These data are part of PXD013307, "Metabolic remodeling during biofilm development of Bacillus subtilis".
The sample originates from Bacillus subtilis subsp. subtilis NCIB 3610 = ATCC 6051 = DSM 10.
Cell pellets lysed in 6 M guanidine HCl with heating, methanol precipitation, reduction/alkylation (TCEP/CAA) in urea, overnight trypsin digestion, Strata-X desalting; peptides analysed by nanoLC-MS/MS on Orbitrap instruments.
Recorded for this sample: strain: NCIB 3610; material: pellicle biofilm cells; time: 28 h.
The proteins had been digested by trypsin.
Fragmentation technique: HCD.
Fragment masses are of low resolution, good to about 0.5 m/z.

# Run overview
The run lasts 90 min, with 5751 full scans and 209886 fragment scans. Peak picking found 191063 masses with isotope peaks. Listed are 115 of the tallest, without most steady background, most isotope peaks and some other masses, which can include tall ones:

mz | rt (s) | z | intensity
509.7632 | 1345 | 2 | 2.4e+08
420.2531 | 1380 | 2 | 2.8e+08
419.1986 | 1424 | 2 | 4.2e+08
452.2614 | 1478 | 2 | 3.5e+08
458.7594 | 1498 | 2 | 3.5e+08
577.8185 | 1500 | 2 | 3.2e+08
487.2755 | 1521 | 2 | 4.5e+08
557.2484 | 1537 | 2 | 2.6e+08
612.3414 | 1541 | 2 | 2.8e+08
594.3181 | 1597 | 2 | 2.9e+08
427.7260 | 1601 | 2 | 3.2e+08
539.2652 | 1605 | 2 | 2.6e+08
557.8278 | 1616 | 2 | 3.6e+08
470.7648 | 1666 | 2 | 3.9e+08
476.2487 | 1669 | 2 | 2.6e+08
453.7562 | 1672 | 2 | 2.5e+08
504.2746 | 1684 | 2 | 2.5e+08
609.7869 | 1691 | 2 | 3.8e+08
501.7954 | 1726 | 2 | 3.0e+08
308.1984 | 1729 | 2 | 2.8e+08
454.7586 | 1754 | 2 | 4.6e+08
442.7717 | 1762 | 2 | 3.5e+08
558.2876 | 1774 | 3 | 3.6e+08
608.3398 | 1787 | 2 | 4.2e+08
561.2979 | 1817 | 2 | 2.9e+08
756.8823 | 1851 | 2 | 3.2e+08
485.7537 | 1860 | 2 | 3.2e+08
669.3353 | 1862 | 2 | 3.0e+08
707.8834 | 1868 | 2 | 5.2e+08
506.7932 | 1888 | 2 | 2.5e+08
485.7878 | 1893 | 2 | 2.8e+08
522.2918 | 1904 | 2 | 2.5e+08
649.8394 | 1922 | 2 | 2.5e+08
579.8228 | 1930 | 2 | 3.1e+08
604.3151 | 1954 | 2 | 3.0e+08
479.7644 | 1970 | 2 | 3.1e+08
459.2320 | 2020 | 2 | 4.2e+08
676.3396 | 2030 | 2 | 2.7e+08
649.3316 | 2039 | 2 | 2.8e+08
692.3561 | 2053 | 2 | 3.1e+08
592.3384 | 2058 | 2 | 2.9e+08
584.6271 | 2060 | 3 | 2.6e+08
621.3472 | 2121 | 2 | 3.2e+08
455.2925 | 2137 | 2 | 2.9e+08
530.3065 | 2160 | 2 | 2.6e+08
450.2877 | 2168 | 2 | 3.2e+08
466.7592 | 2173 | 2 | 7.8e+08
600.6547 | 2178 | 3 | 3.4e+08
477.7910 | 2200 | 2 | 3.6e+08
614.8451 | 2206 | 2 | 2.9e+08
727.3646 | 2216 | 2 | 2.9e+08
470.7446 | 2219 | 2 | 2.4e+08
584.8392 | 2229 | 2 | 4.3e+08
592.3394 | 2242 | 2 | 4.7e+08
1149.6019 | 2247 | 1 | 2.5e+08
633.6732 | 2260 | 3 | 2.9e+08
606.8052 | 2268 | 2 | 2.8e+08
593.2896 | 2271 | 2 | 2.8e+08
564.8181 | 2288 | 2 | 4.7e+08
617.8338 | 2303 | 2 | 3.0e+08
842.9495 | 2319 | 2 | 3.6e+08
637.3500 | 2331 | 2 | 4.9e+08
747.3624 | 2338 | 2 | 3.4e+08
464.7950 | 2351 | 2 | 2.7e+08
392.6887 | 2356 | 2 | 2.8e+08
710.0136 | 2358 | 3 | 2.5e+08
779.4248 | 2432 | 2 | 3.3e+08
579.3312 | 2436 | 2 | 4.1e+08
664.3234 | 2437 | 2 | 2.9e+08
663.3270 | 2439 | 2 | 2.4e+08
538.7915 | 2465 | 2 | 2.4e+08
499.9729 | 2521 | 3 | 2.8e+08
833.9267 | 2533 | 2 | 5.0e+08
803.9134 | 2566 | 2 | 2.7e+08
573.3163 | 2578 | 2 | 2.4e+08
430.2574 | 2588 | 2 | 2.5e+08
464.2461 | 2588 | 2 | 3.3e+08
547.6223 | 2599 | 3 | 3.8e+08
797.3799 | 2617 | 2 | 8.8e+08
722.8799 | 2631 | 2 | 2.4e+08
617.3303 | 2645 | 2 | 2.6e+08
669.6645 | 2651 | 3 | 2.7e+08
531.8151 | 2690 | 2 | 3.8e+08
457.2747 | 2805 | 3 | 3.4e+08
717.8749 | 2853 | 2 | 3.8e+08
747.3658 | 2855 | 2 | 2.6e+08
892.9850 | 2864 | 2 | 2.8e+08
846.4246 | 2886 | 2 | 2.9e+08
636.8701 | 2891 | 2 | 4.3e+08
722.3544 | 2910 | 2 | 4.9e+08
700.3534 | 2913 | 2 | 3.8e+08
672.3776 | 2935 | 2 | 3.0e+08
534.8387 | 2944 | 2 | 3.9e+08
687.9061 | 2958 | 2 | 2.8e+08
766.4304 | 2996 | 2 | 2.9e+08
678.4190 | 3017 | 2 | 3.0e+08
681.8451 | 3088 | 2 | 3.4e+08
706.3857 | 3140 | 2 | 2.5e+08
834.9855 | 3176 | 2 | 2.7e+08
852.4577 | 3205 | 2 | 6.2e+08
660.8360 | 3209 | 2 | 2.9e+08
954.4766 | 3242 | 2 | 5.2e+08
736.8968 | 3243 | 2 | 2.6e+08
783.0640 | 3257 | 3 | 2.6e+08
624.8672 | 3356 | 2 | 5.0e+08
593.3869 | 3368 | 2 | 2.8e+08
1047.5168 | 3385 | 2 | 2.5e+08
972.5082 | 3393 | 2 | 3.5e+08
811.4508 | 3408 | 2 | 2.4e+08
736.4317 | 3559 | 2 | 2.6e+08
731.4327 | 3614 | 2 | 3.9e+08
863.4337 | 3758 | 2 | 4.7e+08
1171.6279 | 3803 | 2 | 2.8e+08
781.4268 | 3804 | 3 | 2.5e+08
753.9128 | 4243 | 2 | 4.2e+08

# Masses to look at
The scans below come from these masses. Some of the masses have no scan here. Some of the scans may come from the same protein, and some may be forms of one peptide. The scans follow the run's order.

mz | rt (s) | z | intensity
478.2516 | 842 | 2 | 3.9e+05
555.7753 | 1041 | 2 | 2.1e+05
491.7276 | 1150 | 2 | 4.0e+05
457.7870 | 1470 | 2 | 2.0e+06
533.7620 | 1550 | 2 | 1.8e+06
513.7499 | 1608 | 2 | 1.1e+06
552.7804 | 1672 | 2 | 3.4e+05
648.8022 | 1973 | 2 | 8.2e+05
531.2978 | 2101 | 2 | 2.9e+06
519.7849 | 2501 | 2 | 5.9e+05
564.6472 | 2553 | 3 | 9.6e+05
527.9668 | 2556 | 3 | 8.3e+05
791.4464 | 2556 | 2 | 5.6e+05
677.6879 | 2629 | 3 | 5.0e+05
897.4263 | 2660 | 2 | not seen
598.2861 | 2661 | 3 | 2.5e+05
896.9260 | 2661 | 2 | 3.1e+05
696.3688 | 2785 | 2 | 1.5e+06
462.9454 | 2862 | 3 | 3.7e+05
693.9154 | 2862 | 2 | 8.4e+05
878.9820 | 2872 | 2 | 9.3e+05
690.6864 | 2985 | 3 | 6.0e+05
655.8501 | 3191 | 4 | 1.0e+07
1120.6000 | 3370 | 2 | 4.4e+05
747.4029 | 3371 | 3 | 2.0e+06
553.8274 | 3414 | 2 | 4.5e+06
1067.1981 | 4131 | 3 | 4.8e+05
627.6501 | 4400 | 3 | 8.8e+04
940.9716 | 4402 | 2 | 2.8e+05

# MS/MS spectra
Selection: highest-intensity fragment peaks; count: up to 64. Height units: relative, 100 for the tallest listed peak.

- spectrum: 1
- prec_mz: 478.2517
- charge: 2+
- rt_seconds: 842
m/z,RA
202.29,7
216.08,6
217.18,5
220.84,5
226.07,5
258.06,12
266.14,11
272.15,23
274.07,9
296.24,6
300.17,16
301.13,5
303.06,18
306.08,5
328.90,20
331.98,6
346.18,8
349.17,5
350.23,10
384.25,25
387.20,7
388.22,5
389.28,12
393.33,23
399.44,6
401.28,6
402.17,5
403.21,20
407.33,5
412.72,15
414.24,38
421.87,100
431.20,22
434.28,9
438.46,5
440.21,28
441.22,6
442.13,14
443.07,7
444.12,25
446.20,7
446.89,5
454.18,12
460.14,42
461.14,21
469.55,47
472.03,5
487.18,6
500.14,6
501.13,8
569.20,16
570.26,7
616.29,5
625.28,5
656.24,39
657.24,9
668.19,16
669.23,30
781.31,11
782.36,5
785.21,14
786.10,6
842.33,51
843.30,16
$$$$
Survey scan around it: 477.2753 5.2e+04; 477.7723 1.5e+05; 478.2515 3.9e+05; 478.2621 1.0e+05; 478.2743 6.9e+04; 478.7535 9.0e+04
Fragment assignments:
m/z 272.15: a3
m/z 300.17: b3
m/z 303.06: y2
m/z 387.20: b4
m/z 393.33: y6++
m/z 421.87: y7++
m/z 440.21: y3
m/z 441.22: y3 13C
m/z 469.55: prec-H2O++
m/z 569.20: y4
m/z 570.26: y4 13C
m/z 656.24: y5
m/z 657.24: y5 13C
m/z 781.31: b7
m/z 782.36: b7 13C
m/z 785.21: y6
m/z 786.10: y6 13C
m/z 842.33: y7
m/z 843.30: y7 13C
Candidate: LGESEHKR, almost certain
Protein: Transcriptional regulatory protein LevR (levR, P23914)

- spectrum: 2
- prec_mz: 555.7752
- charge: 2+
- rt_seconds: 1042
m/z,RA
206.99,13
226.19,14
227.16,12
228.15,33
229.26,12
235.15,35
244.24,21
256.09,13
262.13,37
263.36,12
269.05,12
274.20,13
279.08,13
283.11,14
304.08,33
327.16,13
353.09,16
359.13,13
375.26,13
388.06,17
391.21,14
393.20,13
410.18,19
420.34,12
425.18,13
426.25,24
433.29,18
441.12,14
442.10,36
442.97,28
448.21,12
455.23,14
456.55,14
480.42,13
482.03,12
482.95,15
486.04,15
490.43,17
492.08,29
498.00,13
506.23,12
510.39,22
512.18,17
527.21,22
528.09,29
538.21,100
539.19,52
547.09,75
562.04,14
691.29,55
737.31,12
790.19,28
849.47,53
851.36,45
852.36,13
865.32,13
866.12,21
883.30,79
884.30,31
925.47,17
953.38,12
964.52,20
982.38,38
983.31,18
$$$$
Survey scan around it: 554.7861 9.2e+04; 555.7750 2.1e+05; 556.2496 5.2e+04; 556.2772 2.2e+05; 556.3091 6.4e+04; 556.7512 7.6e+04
Fragment assignments:
m/z 256.09: b3-NH3
m/z 262.13: y2
m/z 391.21: y3
m/z 420.34: b4
m/z 547.09: prec-H2O++
m/z 691.29: y7
m/z 849.47: b9
m/z 925.47: y9
m/z 964.52: b10
m/z 982.38: y10
m/z 983.31: y10 13C
Candidate: KGSFTGAAEDK, almost certain
Protein: Transcriptional regulatory protein LevR (levR, P23914)

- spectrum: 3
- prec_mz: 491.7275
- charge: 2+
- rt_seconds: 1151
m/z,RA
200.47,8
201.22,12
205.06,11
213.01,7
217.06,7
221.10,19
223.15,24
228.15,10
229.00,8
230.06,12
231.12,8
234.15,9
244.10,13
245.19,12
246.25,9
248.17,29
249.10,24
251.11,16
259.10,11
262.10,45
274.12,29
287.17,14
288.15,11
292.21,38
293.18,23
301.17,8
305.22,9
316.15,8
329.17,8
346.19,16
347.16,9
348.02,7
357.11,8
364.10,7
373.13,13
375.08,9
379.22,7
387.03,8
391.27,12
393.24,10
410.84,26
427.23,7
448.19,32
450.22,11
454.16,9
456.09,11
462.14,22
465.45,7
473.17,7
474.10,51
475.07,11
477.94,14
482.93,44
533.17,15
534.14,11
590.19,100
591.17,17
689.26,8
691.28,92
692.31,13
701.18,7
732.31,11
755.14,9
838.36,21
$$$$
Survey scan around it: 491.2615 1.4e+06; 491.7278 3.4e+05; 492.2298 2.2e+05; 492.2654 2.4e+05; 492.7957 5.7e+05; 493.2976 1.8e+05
Against scan 2, this peptide measures about 128.10 Da lighter. The peaks in common include scan 2's y2, y3 and y7. Shifted by that mass: scan 2's b4 to 292.21 (b3 here).
Fragment assignments:
m/z 244.10: y2-H2O
m/z 262.10: y2
m/z 274.12: b3-H2O
m/z 292.21: b3
m/z 346.19: y7++
m/z 373.13: y3-H2O
m/z 375.08: b4-H2O
m/z 391.27: y3
m/z 393.24: b4
m/z 450.22: b5
m/z 462.14: y4
m/z 482.93: prec-H2O++
m/z 533.17: y5
m/z 590.19: y6
m/z 591.17: y6 13C
m/z 691.28: y7
m/z 692.31: y7 13C
m/z 838.36: y8
Candidate: GSFTGAAEDK, almost certain
Protein: Transcriptional regulatory protein LevR (levR, P23914)

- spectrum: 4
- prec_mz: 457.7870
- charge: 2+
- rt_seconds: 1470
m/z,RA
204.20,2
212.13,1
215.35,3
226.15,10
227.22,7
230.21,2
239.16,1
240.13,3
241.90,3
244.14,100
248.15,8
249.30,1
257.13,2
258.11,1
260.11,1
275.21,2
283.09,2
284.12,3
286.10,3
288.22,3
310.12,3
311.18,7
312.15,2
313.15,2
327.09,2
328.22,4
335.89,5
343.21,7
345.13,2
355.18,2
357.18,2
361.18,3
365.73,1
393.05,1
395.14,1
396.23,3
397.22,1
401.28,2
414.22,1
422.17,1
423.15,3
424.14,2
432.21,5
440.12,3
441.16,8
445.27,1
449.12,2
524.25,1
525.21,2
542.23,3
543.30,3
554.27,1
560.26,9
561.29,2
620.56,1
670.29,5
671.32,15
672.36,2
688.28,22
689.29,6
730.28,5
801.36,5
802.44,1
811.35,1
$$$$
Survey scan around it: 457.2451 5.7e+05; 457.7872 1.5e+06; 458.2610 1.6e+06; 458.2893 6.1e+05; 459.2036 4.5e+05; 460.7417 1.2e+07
Fragment assignments:
m/z 248.15: y2
m/z 327.09: a3
m/z 343.21: y3-H2O
m/z 355.18: b3
m/z 361.18: y3
m/z 432.21: y4
m/z 542.23: y5-H2O
m/z 560.26: y5
m/z 561.29: y5 13C
m/z 670.29: y6-H2O
m/z 671.32: y6-NH3
m/z 672.36: y6-NH3 13C
m/z 688.28: y6
m/z 689.29: y6 13C
m/z 801.36: y7
m/z 802.44: y7 13C
Candidate: LIQQAITK, almost certain
Protein: Transcriptional regulatory protein LevR (levR, P23914)

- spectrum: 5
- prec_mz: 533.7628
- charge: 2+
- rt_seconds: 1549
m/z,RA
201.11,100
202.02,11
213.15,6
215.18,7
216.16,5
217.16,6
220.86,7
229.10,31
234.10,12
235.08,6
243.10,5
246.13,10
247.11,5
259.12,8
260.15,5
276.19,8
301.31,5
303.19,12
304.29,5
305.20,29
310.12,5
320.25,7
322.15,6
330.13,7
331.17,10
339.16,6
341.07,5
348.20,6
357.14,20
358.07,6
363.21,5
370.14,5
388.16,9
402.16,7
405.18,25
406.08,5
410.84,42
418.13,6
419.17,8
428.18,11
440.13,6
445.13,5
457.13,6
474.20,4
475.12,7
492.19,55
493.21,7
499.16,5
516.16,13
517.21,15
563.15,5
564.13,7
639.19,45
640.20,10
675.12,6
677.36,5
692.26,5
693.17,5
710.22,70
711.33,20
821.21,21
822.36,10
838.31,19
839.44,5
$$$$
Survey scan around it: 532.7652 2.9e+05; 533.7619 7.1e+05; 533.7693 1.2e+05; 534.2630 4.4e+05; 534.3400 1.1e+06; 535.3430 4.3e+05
Fragment assignments:
m/z 201.11: a2
m/z 217.16: y2-NH3
m/z 229.10: b2
m/z 234.10: y2
m/z 330.13: y3-H2O
m/z 331.17: y3-NH3
m/z 339.16: b3-H2O
m/z 348.20: y3
m/z 357.14: b3
m/z 358.07: b3 13C
m/z 388.16: y4-NH3
m/z 405.18: y4
m/z 406.08: y4 13C
m/z 410.84: y8-H2O++
m/z 428.18: b4
m/z 474.20: y5-H2O
m/z 492.19: y5
m/z 493.21: y5 13C
m/z 639.19: y6
m/z 640.20: y6 13C
m/z 692.26: y7-H2O
m/z 710.22: y7
m/z 711.33: y7 13C
m/z 838.31: y8
m/z 839.44: y8 13C
Candidate: DLQAFSGNSK, almost certain
Protein: Transcriptional regulatory protein LevR (levR, P23914)

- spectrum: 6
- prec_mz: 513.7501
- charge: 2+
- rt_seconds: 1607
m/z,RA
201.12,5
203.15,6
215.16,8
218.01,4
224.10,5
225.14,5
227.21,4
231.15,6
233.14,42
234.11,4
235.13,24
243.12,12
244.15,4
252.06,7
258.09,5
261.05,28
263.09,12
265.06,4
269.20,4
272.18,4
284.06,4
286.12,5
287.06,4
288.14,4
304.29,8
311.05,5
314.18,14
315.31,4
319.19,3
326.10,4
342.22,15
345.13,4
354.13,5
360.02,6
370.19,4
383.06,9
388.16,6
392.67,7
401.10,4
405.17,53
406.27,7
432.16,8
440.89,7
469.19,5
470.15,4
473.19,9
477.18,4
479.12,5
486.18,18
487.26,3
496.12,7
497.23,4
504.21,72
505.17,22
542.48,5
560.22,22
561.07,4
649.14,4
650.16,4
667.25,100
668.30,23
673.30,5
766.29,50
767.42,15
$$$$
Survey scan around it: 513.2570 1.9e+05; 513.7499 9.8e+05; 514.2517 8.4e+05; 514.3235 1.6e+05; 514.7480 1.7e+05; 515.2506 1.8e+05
Fragment assignments:
m/z 233.14: a2
m/z 243.12: b2-H2O
m/z 261.05: b2
m/z 286.12: y2-H2O
m/z 342.22: b3-H2O
m/z 360.02: b3
m/z 388.16: y3-NH3
m/z 405.17: y3
m/z 406.27: y3 13C
m/z 486.18: y4-H2O
m/z 504.21: y4
m/z 667.25: y5
m/z 668.30: y5 13C
m/z 766.29: y6
m/z 767.42: y6 13C
Candidate: EMVYVTER, almost certain
Protein: Transcriptional regulatory protein LevR (levR, P23914)

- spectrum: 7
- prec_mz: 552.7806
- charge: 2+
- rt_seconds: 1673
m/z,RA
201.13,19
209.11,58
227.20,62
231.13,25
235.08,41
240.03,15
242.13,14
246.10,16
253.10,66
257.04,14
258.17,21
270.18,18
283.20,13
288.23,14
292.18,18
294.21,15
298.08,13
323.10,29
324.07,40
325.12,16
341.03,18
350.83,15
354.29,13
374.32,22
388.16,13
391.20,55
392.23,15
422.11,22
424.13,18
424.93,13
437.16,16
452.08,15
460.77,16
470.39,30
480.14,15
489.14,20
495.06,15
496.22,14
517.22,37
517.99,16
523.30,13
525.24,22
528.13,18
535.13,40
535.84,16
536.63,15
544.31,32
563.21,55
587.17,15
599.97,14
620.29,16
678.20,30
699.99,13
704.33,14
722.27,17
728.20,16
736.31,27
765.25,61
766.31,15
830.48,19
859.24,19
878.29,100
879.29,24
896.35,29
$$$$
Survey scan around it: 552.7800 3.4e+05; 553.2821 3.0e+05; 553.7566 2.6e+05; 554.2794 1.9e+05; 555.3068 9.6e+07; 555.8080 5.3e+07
Fragment assignments:
m/z 209.11: b2
m/z 246.10: y2
m/z 253.10: y4++
m/z 324.07: b3
m/z 391.20: y6++
m/z 437.16: b4
m/z 517.22: y8++
m/z 728.20: b6
m/z 859.24: b7
m/z 896.35: y7
Candidate: AHDLYQMVK, highly likely
Protein: Uncharacterized protein YycP (yycP, Q45606)

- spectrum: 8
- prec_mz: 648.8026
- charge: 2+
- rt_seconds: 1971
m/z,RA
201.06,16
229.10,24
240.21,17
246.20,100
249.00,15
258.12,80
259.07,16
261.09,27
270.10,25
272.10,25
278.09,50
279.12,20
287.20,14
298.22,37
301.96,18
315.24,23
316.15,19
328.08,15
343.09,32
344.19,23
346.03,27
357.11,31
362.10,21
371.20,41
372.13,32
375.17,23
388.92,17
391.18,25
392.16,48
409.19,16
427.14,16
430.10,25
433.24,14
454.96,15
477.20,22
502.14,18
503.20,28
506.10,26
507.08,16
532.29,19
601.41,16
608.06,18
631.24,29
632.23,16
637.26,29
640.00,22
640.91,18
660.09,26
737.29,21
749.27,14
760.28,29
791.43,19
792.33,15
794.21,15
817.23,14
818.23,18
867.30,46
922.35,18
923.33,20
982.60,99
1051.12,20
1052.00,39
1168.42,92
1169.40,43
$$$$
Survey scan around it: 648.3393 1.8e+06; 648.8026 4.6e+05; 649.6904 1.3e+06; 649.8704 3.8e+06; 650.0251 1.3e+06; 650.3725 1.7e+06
Fragment assignments:
m/z 229.10: y2-NH3
m/z 246.20: y2
m/z 287.20: a2
m/z 298.22: b2-NH3
m/z 315.24: b2
m/z 375.17: y3
m/z 430.10: b3
m/z 503.20: a4
m/z 506.10: y4
m/z 637.26: y5
m/z 640.00: prec-H2O++
m/z 660.09: b5
m/z 749.27: y6-NH3
m/z 791.43: b6
m/z 867.30: y7
m/z 922.35: b7
m/z 982.60: y8
m/z 1168.42: y9
m/z 1169.40: y9 13C
Candidate: KWDTEMMEVK, almost certain
Protein: Transcriptional regulatory protein LevR (levR, P23914)

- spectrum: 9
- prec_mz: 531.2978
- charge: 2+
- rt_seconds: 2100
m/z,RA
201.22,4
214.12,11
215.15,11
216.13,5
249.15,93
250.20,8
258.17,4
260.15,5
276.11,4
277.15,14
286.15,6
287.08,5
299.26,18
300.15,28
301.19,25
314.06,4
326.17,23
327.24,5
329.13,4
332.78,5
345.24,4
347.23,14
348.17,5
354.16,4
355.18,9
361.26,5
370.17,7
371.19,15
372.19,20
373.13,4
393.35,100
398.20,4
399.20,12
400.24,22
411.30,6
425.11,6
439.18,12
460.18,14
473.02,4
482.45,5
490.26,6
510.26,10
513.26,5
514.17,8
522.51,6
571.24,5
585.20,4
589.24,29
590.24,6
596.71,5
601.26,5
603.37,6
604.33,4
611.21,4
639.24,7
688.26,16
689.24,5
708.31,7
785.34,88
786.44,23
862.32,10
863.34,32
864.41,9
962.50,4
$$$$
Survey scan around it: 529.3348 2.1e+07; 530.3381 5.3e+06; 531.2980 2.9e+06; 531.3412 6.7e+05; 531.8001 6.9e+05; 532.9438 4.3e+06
Fragment assignments:
m/z 249.15: a2
m/z 258.17: y2-H2O
m/z 276.11: y2
m/z 277.15: b2
m/z 329.13: y3-H2O
m/z 347.23: y3
m/z 393.35: y7++
m/z 460.18: y4
m/z 571.24: y5-H2O
m/z 589.24: y5
m/z 590.24: y5 13C
m/z 688.26: y6
m/z 689.24: y6 13C
m/z 785.34: y7
Candidate: YIPVEIAEK, almost certain
Protein: Transcriptional regulatory protein LevR (levR, P23914)

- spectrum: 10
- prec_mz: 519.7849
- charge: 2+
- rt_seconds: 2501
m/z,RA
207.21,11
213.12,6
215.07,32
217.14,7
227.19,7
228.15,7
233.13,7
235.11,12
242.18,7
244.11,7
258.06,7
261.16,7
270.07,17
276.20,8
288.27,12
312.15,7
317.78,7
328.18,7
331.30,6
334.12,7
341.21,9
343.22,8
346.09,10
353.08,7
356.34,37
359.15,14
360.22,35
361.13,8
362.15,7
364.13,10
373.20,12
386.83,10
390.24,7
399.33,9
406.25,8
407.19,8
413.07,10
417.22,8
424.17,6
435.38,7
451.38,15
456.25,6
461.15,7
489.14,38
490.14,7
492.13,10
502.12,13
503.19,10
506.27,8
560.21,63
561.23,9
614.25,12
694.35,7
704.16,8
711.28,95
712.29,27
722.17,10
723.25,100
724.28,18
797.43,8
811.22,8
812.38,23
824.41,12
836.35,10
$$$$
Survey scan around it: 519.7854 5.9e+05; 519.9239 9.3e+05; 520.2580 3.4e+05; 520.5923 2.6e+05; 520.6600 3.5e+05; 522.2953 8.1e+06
Fragment assignments:
m/z 215.07: b2
m/z 270.07: y2-H2O
m/z 288.27: y2
m/z 328.18: b3
m/z 356.34: y5++
m/z 614.25: y4
m/z 694.35: y5-NH3
m/z 711.28: y5
m/z 712.29: y5 13C
m/z 824.41: y6
Candidate: DVIPYYIR, more likely than not
Protein: Uncharacterized protein YycP (yycP, Q45606), if the peptide is right

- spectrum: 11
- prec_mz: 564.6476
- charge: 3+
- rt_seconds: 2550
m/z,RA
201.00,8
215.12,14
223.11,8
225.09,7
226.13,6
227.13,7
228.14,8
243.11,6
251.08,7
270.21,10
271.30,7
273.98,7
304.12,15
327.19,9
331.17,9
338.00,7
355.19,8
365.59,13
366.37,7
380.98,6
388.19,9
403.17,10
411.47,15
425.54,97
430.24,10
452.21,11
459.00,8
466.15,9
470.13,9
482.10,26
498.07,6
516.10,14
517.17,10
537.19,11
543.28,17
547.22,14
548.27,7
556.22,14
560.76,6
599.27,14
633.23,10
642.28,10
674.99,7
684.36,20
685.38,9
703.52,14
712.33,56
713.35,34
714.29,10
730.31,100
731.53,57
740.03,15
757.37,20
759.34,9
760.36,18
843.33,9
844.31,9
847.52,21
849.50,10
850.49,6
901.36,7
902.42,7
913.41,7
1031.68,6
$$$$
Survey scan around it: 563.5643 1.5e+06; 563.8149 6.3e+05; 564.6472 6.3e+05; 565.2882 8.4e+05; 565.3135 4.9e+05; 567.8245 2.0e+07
Fragment assignments:
m/z 270.21: b2
m/z 304.12: y2
m/z 365.59: y6++ or y9+++
m/z 425.54: b7++
m/z 547.22: y9++
m/z 599.27: b5
m/z 633.23: y5
m/z 684.36: a6
m/z 712.33: b6
m/z 713.35: b6 13C
m/z 730.31: y6
m/z 759.34: b13++ or y13-H2O++
m/z 843.33: y7
m/z 849.50: b7
m/z 850.49: b7 13C
Candidate: RIPMTIHIPSLEER, almost certain
Protein: Transcriptional regulatory protein LevR (levR, P23914)

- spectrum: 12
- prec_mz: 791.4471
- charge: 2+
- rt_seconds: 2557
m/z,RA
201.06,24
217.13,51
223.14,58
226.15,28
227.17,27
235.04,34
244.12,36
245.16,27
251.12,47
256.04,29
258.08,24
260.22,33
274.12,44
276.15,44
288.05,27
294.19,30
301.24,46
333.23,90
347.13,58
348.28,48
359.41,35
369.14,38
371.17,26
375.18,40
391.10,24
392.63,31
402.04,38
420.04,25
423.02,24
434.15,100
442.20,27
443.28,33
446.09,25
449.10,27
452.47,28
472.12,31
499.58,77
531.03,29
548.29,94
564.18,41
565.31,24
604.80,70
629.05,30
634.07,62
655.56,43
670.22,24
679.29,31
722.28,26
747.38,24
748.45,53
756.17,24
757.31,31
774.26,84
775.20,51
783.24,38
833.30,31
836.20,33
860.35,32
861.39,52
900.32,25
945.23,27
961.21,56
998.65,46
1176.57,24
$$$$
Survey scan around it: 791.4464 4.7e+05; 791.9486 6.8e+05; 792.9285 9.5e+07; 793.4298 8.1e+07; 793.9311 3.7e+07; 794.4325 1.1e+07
Fragment assignments:
m/z 256.04: b3-H2O
m/z 260.22: y2
m/z 274.12: b3
m/z 347.13: y3
m/z 375.18: b4
m/z 434.15: y4
m/z 472.12: b5
m/z 634.07: y6
m/z 722.28: b7
m/z 747.38: y7
m/z 756.17: y14++
m/z 860.35: y8
Candidate: ASDTPIHILTVSSIK, almost certain
Protein: Transcriptional regulatory protein LevR (levR, P23914)

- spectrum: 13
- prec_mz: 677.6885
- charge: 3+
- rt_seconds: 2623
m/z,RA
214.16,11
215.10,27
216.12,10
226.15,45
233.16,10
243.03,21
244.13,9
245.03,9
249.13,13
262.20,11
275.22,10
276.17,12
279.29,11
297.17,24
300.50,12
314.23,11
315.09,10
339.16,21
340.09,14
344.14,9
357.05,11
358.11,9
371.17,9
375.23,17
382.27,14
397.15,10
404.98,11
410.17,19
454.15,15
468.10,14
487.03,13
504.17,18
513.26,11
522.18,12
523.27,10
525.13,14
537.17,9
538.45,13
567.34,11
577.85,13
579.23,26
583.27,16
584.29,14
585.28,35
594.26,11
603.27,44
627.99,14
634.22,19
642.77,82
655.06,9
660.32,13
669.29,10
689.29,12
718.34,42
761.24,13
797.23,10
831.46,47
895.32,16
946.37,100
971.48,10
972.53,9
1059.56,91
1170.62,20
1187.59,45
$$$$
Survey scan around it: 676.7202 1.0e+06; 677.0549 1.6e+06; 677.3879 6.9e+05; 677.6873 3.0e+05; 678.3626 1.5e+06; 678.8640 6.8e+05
Fragment assignments: -
Candidate: none found

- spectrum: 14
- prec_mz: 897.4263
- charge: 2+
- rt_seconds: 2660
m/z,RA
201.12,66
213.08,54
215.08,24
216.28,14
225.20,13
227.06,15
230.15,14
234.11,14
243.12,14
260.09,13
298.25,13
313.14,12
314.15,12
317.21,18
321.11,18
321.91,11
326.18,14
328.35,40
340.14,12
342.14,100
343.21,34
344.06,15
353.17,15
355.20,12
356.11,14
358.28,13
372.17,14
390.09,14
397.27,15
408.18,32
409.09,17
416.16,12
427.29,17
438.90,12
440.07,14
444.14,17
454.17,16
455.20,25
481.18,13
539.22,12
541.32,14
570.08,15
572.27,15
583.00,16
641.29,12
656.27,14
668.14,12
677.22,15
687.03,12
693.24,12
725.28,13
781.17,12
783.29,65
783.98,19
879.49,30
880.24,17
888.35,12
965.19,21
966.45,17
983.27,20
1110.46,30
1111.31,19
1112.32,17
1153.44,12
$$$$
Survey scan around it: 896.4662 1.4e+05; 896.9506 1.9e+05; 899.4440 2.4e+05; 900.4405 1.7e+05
Fragment assignments:
m/z 201.12: a2
m/z 234.11: y2
m/z 298.25: a3
m/z 321.11: y3
m/z 326.18: b3
m/z 390.09: y4-H2O
m/z 408.18: y4
m/z 539.22: y5
m/z 570.08: b5
m/z 725.28: y6
m/z 783.29: y13++
m/z 1110.46: y9
m/z 1111.31: y9 13C
Candidate: DLPDEIKQEWMSSSK as its M+1 isotope, highly likely
Protein: Transcriptional regulatory protein LevR (levR, P23914)

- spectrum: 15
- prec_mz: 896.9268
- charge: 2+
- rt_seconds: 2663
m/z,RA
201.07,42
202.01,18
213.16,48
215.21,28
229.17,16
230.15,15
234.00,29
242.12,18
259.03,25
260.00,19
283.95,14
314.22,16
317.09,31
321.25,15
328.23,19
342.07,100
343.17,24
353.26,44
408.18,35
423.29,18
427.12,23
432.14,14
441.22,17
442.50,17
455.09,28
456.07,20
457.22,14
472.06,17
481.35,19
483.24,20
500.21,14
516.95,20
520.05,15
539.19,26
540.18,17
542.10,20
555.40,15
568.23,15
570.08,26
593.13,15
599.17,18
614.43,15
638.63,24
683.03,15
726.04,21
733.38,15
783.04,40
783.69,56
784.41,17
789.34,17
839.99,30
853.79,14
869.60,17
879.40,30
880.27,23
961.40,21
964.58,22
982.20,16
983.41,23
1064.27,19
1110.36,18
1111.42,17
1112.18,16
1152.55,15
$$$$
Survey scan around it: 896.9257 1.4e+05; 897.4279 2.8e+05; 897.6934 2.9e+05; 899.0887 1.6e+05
Fragment assignments:
m/z 201.07: a2
m/z 229.17: b2
m/z 234.00: y2
m/z 321.25: y3
m/z 408.18: y4
m/z 441.22: b4
m/z 539.19: y5
m/z 542.10: a5
m/z 570.08: b5
m/z 783.04: y13++
m/z 982.20: y8
m/z 1110.36: y9
Candidate: DLPDEIKQEWMSSSK, almost certain
Protein: Transcriptional regulatory protein LevR (levR, P23914)

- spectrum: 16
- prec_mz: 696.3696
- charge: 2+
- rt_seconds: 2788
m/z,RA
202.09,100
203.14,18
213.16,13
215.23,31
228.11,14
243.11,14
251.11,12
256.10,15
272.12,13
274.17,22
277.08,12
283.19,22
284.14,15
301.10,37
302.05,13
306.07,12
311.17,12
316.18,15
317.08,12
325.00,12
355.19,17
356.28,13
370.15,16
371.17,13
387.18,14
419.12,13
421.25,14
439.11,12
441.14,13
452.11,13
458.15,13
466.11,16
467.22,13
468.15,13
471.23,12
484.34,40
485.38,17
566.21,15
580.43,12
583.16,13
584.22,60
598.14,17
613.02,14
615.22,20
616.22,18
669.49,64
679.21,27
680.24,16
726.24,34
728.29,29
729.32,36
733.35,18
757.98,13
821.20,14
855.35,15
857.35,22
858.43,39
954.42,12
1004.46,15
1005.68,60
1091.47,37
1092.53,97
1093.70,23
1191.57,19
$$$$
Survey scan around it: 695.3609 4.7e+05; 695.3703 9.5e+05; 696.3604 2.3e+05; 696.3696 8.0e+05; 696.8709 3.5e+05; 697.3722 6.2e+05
Fragment assignments:
m/z 202.09: b2
m/z 256.10: y2-H2O
m/z 274.17: y2
m/z 283.19: b3-H2O
m/z 301.10: b3
m/z 370.15: b4-H2O or y3-NH3
m/z 387.18: y3
m/z 615.22: y5
m/z 728.29: y6
m/z 857.35: y7
m/z 1004.46: y8
m/z 1091.47: y9
Candidate: SNVSFELNNLVR, almost certain
Protein: Transcriptional regulatory protein LevR (levR, P23914)

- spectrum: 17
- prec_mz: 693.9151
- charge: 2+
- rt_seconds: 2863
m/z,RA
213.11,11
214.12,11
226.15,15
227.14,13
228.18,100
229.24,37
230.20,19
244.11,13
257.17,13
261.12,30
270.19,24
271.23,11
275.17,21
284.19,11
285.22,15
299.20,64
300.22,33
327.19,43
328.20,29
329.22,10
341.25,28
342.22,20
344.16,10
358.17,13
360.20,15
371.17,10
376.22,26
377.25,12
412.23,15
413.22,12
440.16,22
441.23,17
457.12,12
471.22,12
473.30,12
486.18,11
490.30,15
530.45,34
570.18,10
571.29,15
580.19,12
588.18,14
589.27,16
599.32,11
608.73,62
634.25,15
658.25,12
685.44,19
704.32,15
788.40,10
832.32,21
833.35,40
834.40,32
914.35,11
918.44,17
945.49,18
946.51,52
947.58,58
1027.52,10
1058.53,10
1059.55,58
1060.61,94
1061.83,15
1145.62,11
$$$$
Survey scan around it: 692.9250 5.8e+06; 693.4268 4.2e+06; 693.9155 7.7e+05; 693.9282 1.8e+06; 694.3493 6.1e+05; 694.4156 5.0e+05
Fragment assignments:
m/z 214.12: a2
m/z 244.11: y2-NH3
m/z 261.12: y2
m/z 360.20: y3
m/z 371.17: b3
m/z 473.30: y4
m/z 486.18: b4
m/z 571.29: a5
m/z 599.32: b5
m/z 788.40: y7
m/z 914.35: b8
m/z 1027.52: b9
m/z 1145.62: y10
Candidate: KLEDILTTIVNK, highly likely
Protein: Transcriptional regulatory protein LevR (levR, P23914)

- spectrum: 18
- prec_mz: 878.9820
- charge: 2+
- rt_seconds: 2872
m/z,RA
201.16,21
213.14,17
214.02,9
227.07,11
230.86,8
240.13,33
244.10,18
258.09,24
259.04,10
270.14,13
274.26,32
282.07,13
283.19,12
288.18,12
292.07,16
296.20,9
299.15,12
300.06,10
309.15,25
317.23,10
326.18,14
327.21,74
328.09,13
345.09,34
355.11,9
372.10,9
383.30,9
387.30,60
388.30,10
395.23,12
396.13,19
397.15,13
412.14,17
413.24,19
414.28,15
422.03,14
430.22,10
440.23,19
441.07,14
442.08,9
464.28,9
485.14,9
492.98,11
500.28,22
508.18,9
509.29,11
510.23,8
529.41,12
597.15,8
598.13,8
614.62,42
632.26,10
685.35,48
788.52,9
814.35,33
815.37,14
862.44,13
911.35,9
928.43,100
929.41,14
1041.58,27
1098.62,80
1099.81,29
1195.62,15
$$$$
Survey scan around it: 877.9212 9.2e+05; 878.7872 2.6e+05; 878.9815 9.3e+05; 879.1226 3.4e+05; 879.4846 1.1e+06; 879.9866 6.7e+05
Fragment assignments:
m/z 240.13: b3-H2O
m/z 258.09: b3
m/z 274.26: y2
m/z 327.21: b4-H2O
m/z 345.09: b4
m/z 387.30: y3
m/z 388.30: y3 13C
m/z 430.22: a5
m/z 440.23: b5-H2O
m/z 500.28: y4
m/z 685.35: y6
m/z 814.35: y7
m/z 815.37: y7 13C
m/z 928.43: y8
m/z 929.41: y8 13C
m/z 1041.58: y9
m/z 1098.62: y10
m/z 1099.81: y10 13C
m/z 1195.62: y11-NH3
Candidate: GSISLSNGLNEANIIVR, almost certain
Protein: Transcriptional regulatory protein LevR (levR, P23914)

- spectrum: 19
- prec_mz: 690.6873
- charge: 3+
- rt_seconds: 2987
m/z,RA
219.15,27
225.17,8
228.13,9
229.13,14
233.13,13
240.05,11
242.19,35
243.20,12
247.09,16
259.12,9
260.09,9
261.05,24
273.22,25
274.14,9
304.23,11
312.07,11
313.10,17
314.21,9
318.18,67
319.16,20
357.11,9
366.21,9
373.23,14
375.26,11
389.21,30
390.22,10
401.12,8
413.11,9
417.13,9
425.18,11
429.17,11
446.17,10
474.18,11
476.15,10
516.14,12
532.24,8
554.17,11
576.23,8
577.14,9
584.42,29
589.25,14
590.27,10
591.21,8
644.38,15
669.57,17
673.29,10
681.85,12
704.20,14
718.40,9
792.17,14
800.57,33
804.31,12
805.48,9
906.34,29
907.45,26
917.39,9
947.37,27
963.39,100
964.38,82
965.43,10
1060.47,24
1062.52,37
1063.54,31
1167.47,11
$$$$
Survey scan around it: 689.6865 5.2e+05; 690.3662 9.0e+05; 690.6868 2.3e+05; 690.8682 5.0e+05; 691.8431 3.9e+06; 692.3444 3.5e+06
Fragment assignments:
m/z 242.19: b3
m/z 425.18: y3
m/z 644.38: y11++
m/z 669.57: y5 or b7
m/z 800.57: y6
m/z 947.37: y7
m/z 1060.47: y8
Candidate: AGLVEQANGGILFMDEIHR, almost certain
Protein: Transcriptional regulatory protein LevR (levR, P23914)

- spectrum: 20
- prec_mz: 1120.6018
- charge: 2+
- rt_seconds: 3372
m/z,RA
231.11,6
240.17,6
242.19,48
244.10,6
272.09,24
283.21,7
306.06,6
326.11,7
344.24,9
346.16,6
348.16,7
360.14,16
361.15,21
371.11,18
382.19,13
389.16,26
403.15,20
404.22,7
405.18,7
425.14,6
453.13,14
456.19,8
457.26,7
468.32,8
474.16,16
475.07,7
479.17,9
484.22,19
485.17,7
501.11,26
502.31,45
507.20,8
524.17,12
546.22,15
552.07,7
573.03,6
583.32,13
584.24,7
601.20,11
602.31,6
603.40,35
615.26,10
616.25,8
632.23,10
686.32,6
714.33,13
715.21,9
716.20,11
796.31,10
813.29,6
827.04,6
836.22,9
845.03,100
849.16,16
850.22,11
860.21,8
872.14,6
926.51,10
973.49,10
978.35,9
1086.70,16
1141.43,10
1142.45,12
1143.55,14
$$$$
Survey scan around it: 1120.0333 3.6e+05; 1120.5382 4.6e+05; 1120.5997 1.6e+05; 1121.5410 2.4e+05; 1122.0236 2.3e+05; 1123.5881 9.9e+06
Fragment assignments:
m/z 242.19: b3
m/z 348.16: y4
m/z 361.15: a4
m/z 371.11: b4-H2O
m/z 389.16: b4
m/z 524.17: a5
m/z 546.22: y6
m/z 603.40: y7
m/z 716.20: y8
m/z 845.03: y17++
m/z 860.21: b8
m/z 926.51: y18++
Candidate: AAVFYPPNGLHMLLLGPTGSGK, highly likely
Protein: Transcriptional regulatory protein LevR (levR, P23914)

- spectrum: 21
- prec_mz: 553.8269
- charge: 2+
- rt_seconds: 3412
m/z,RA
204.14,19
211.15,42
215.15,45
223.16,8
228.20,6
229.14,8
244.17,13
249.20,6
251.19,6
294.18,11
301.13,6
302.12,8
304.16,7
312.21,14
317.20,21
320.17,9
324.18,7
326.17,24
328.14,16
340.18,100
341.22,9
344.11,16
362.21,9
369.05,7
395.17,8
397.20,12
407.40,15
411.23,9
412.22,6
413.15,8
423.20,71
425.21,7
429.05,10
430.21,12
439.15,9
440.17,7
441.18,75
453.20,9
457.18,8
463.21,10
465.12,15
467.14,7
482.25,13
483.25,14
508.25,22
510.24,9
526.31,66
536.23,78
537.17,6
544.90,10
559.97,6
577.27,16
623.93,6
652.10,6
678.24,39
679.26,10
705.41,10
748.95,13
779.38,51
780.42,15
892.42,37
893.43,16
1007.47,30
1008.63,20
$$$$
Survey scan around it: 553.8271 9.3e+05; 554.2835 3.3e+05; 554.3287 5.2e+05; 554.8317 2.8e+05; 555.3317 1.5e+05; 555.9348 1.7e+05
Fragment assignments:
m/z 204.14: y2
m/z 215.15: b2
m/z 317.20: y3
m/z 328.14: b3
m/z 340.18: y6++
m/z 411.23: b4-H2O
m/z 413.15: y4-NH3
m/z 429.05: b4
m/z 430.21: y4
m/z 544.90: prec-H2O++
m/z 577.27: y5
m/z 678.24: y6
m/z 679.26: y6 13C
m/z 779.38: y7
m/z 780.42: y7 13C
m/z 892.42: y8
m/z 893.43: y8 13C
m/z 1007.47: y9
m/z 1008.63: y9 13C
Candidate: VDLTTFLLGK, almost certain
Protein: Transcriptional regulatory protein LevR (levR, P23914)

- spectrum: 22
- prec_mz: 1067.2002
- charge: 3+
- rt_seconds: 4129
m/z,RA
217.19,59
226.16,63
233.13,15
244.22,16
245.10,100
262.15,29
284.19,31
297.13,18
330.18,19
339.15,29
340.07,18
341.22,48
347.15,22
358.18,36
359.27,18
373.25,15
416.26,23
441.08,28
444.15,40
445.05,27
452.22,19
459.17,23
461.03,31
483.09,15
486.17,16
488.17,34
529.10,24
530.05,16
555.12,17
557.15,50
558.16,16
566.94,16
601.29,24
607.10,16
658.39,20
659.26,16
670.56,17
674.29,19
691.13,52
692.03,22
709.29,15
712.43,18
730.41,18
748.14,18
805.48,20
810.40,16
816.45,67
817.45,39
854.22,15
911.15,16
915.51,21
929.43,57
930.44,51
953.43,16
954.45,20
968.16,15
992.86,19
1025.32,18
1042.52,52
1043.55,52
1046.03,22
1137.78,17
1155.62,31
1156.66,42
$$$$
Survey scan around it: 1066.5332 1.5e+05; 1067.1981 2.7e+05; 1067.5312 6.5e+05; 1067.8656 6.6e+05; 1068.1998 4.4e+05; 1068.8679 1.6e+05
Fragment assignments:
m/z 284.19: y2
m/z 297.13: b4
m/z 341.22: y3
m/z 444.15: b5
m/z 488.17: y4
m/z 557.15: b6
m/z 558.16: b6 13C
m/z 601.29: y5
m/z 658.39: b7
m/z 691.13: y12++
m/z 816.45: y7
m/z 817.45: y7 13C
m/z 929.43: y8
m/z 968.16: y16++
m/z 1042.52: y9
m/z 1043.55: y27+++
m/z 1155.62: y10
Candidate: AGAPFITFNC[Carbamidomethyl]ADYYNNPQLLLSQLFGHK, almost certain
Protein: Transcriptional regulatory protein LevR (levR, P23914)

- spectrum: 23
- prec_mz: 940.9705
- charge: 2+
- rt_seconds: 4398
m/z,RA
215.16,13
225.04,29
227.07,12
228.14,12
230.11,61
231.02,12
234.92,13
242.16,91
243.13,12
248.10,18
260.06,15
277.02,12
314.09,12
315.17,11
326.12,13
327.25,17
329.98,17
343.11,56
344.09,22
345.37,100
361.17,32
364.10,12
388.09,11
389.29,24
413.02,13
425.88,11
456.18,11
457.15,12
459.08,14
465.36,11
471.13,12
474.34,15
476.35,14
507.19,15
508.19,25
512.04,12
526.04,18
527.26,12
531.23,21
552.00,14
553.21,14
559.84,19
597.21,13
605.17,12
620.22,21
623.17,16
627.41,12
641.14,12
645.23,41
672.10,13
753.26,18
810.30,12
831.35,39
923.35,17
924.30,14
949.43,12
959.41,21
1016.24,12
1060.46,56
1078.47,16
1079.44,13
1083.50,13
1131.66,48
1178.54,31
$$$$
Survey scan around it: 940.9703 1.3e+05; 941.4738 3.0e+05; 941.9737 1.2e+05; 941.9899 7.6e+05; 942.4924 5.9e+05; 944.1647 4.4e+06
Fragment assignments:
m/z 230.11: b2
m/z 248.10: y2
m/z 326.12: b3-NH3
m/z 343.11: b3
m/z 361.17: y3-H2O
m/z 456.18: b4
m/z 507.19: y4
m/z 620.22: y5
m/z 949.43: y8
m/z 1078.47: y9
m/z 1079.44: y9 13C
Candidate: DNLLTFVEDDVIQMTK, almost certain
Protein: Transcriptional regulatory protein LevR (levR, P23914)

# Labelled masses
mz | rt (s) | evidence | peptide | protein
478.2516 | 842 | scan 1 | LGESEHKR | levR
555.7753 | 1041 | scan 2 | KGSFTGAAEDK | levR
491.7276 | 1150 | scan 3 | GSFTGAAEDK | levR
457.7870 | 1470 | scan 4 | LIQQAITK | levR
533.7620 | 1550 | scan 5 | DLQAFSGNSK | levR
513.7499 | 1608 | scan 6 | EMVYVTER | levR
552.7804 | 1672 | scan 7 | AHDLYQMVK | yycP
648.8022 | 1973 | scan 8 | KWDTEMMEVK | levR
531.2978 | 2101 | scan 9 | YIPVEIAEK | levR
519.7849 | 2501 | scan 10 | DVIPYYIR (uncertain) | yycP, if the peptide is right
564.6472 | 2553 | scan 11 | RIPMTIHIPSLEER | levR
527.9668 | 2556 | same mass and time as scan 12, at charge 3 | ASDTPIHILTVSSIK | levR
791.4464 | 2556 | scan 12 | ASDTPIHILTVSSIK | levR
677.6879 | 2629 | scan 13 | unassigned | -
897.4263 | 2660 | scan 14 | DLPDEIKQEWMSSSK as its M+1 isotope | levR
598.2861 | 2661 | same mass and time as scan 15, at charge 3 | DLPDEIKQEWMSSSK | levR
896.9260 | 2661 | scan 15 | DLPDEIKQEWMSSSK | levR
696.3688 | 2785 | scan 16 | SNVSFELNNLVR | levR
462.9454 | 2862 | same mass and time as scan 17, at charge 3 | KLEDILTTIVNK | levR
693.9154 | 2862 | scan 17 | KLEDILTTIVNK | levR
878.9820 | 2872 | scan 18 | GSISLSNGLNEANIIVR | levR
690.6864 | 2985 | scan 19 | AGLVEQANGGILFMDEIHR | levR
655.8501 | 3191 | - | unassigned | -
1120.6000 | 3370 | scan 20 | AAVFYPPNGLHMLLLGPTGSGK | levR
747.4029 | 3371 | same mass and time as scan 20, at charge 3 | AAVFYPPNGLHMLLLGPTGSGK | levR
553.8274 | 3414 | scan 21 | VDLTTFLLGK | levR
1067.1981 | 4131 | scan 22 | AGAPFITFNC[Carbamidomethyl]ADYYNNPQLLLSQLFGHK | levR
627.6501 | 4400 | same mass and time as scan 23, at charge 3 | DNLLTFVEDDVIQMTK | levR
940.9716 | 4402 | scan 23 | DNLLTFVEDDVIQMTK | levR

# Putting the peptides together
- Scans 1, 2, 3, 4, 5, 6, 8, 9, 11, 12, 14, 15, 16, 17, 18, 19, 20, 21, 22 and 23: 19 peptides of Transcriptional regulatory protein LevR (levR, P23914). These scans cover residues 43-54, 68-76, 81-100, 130-151, 170-227, 248-255, 280-293, 299-308, 367-381, 463-478, 724-750, 793-817 and 894-901 of its 935 residues.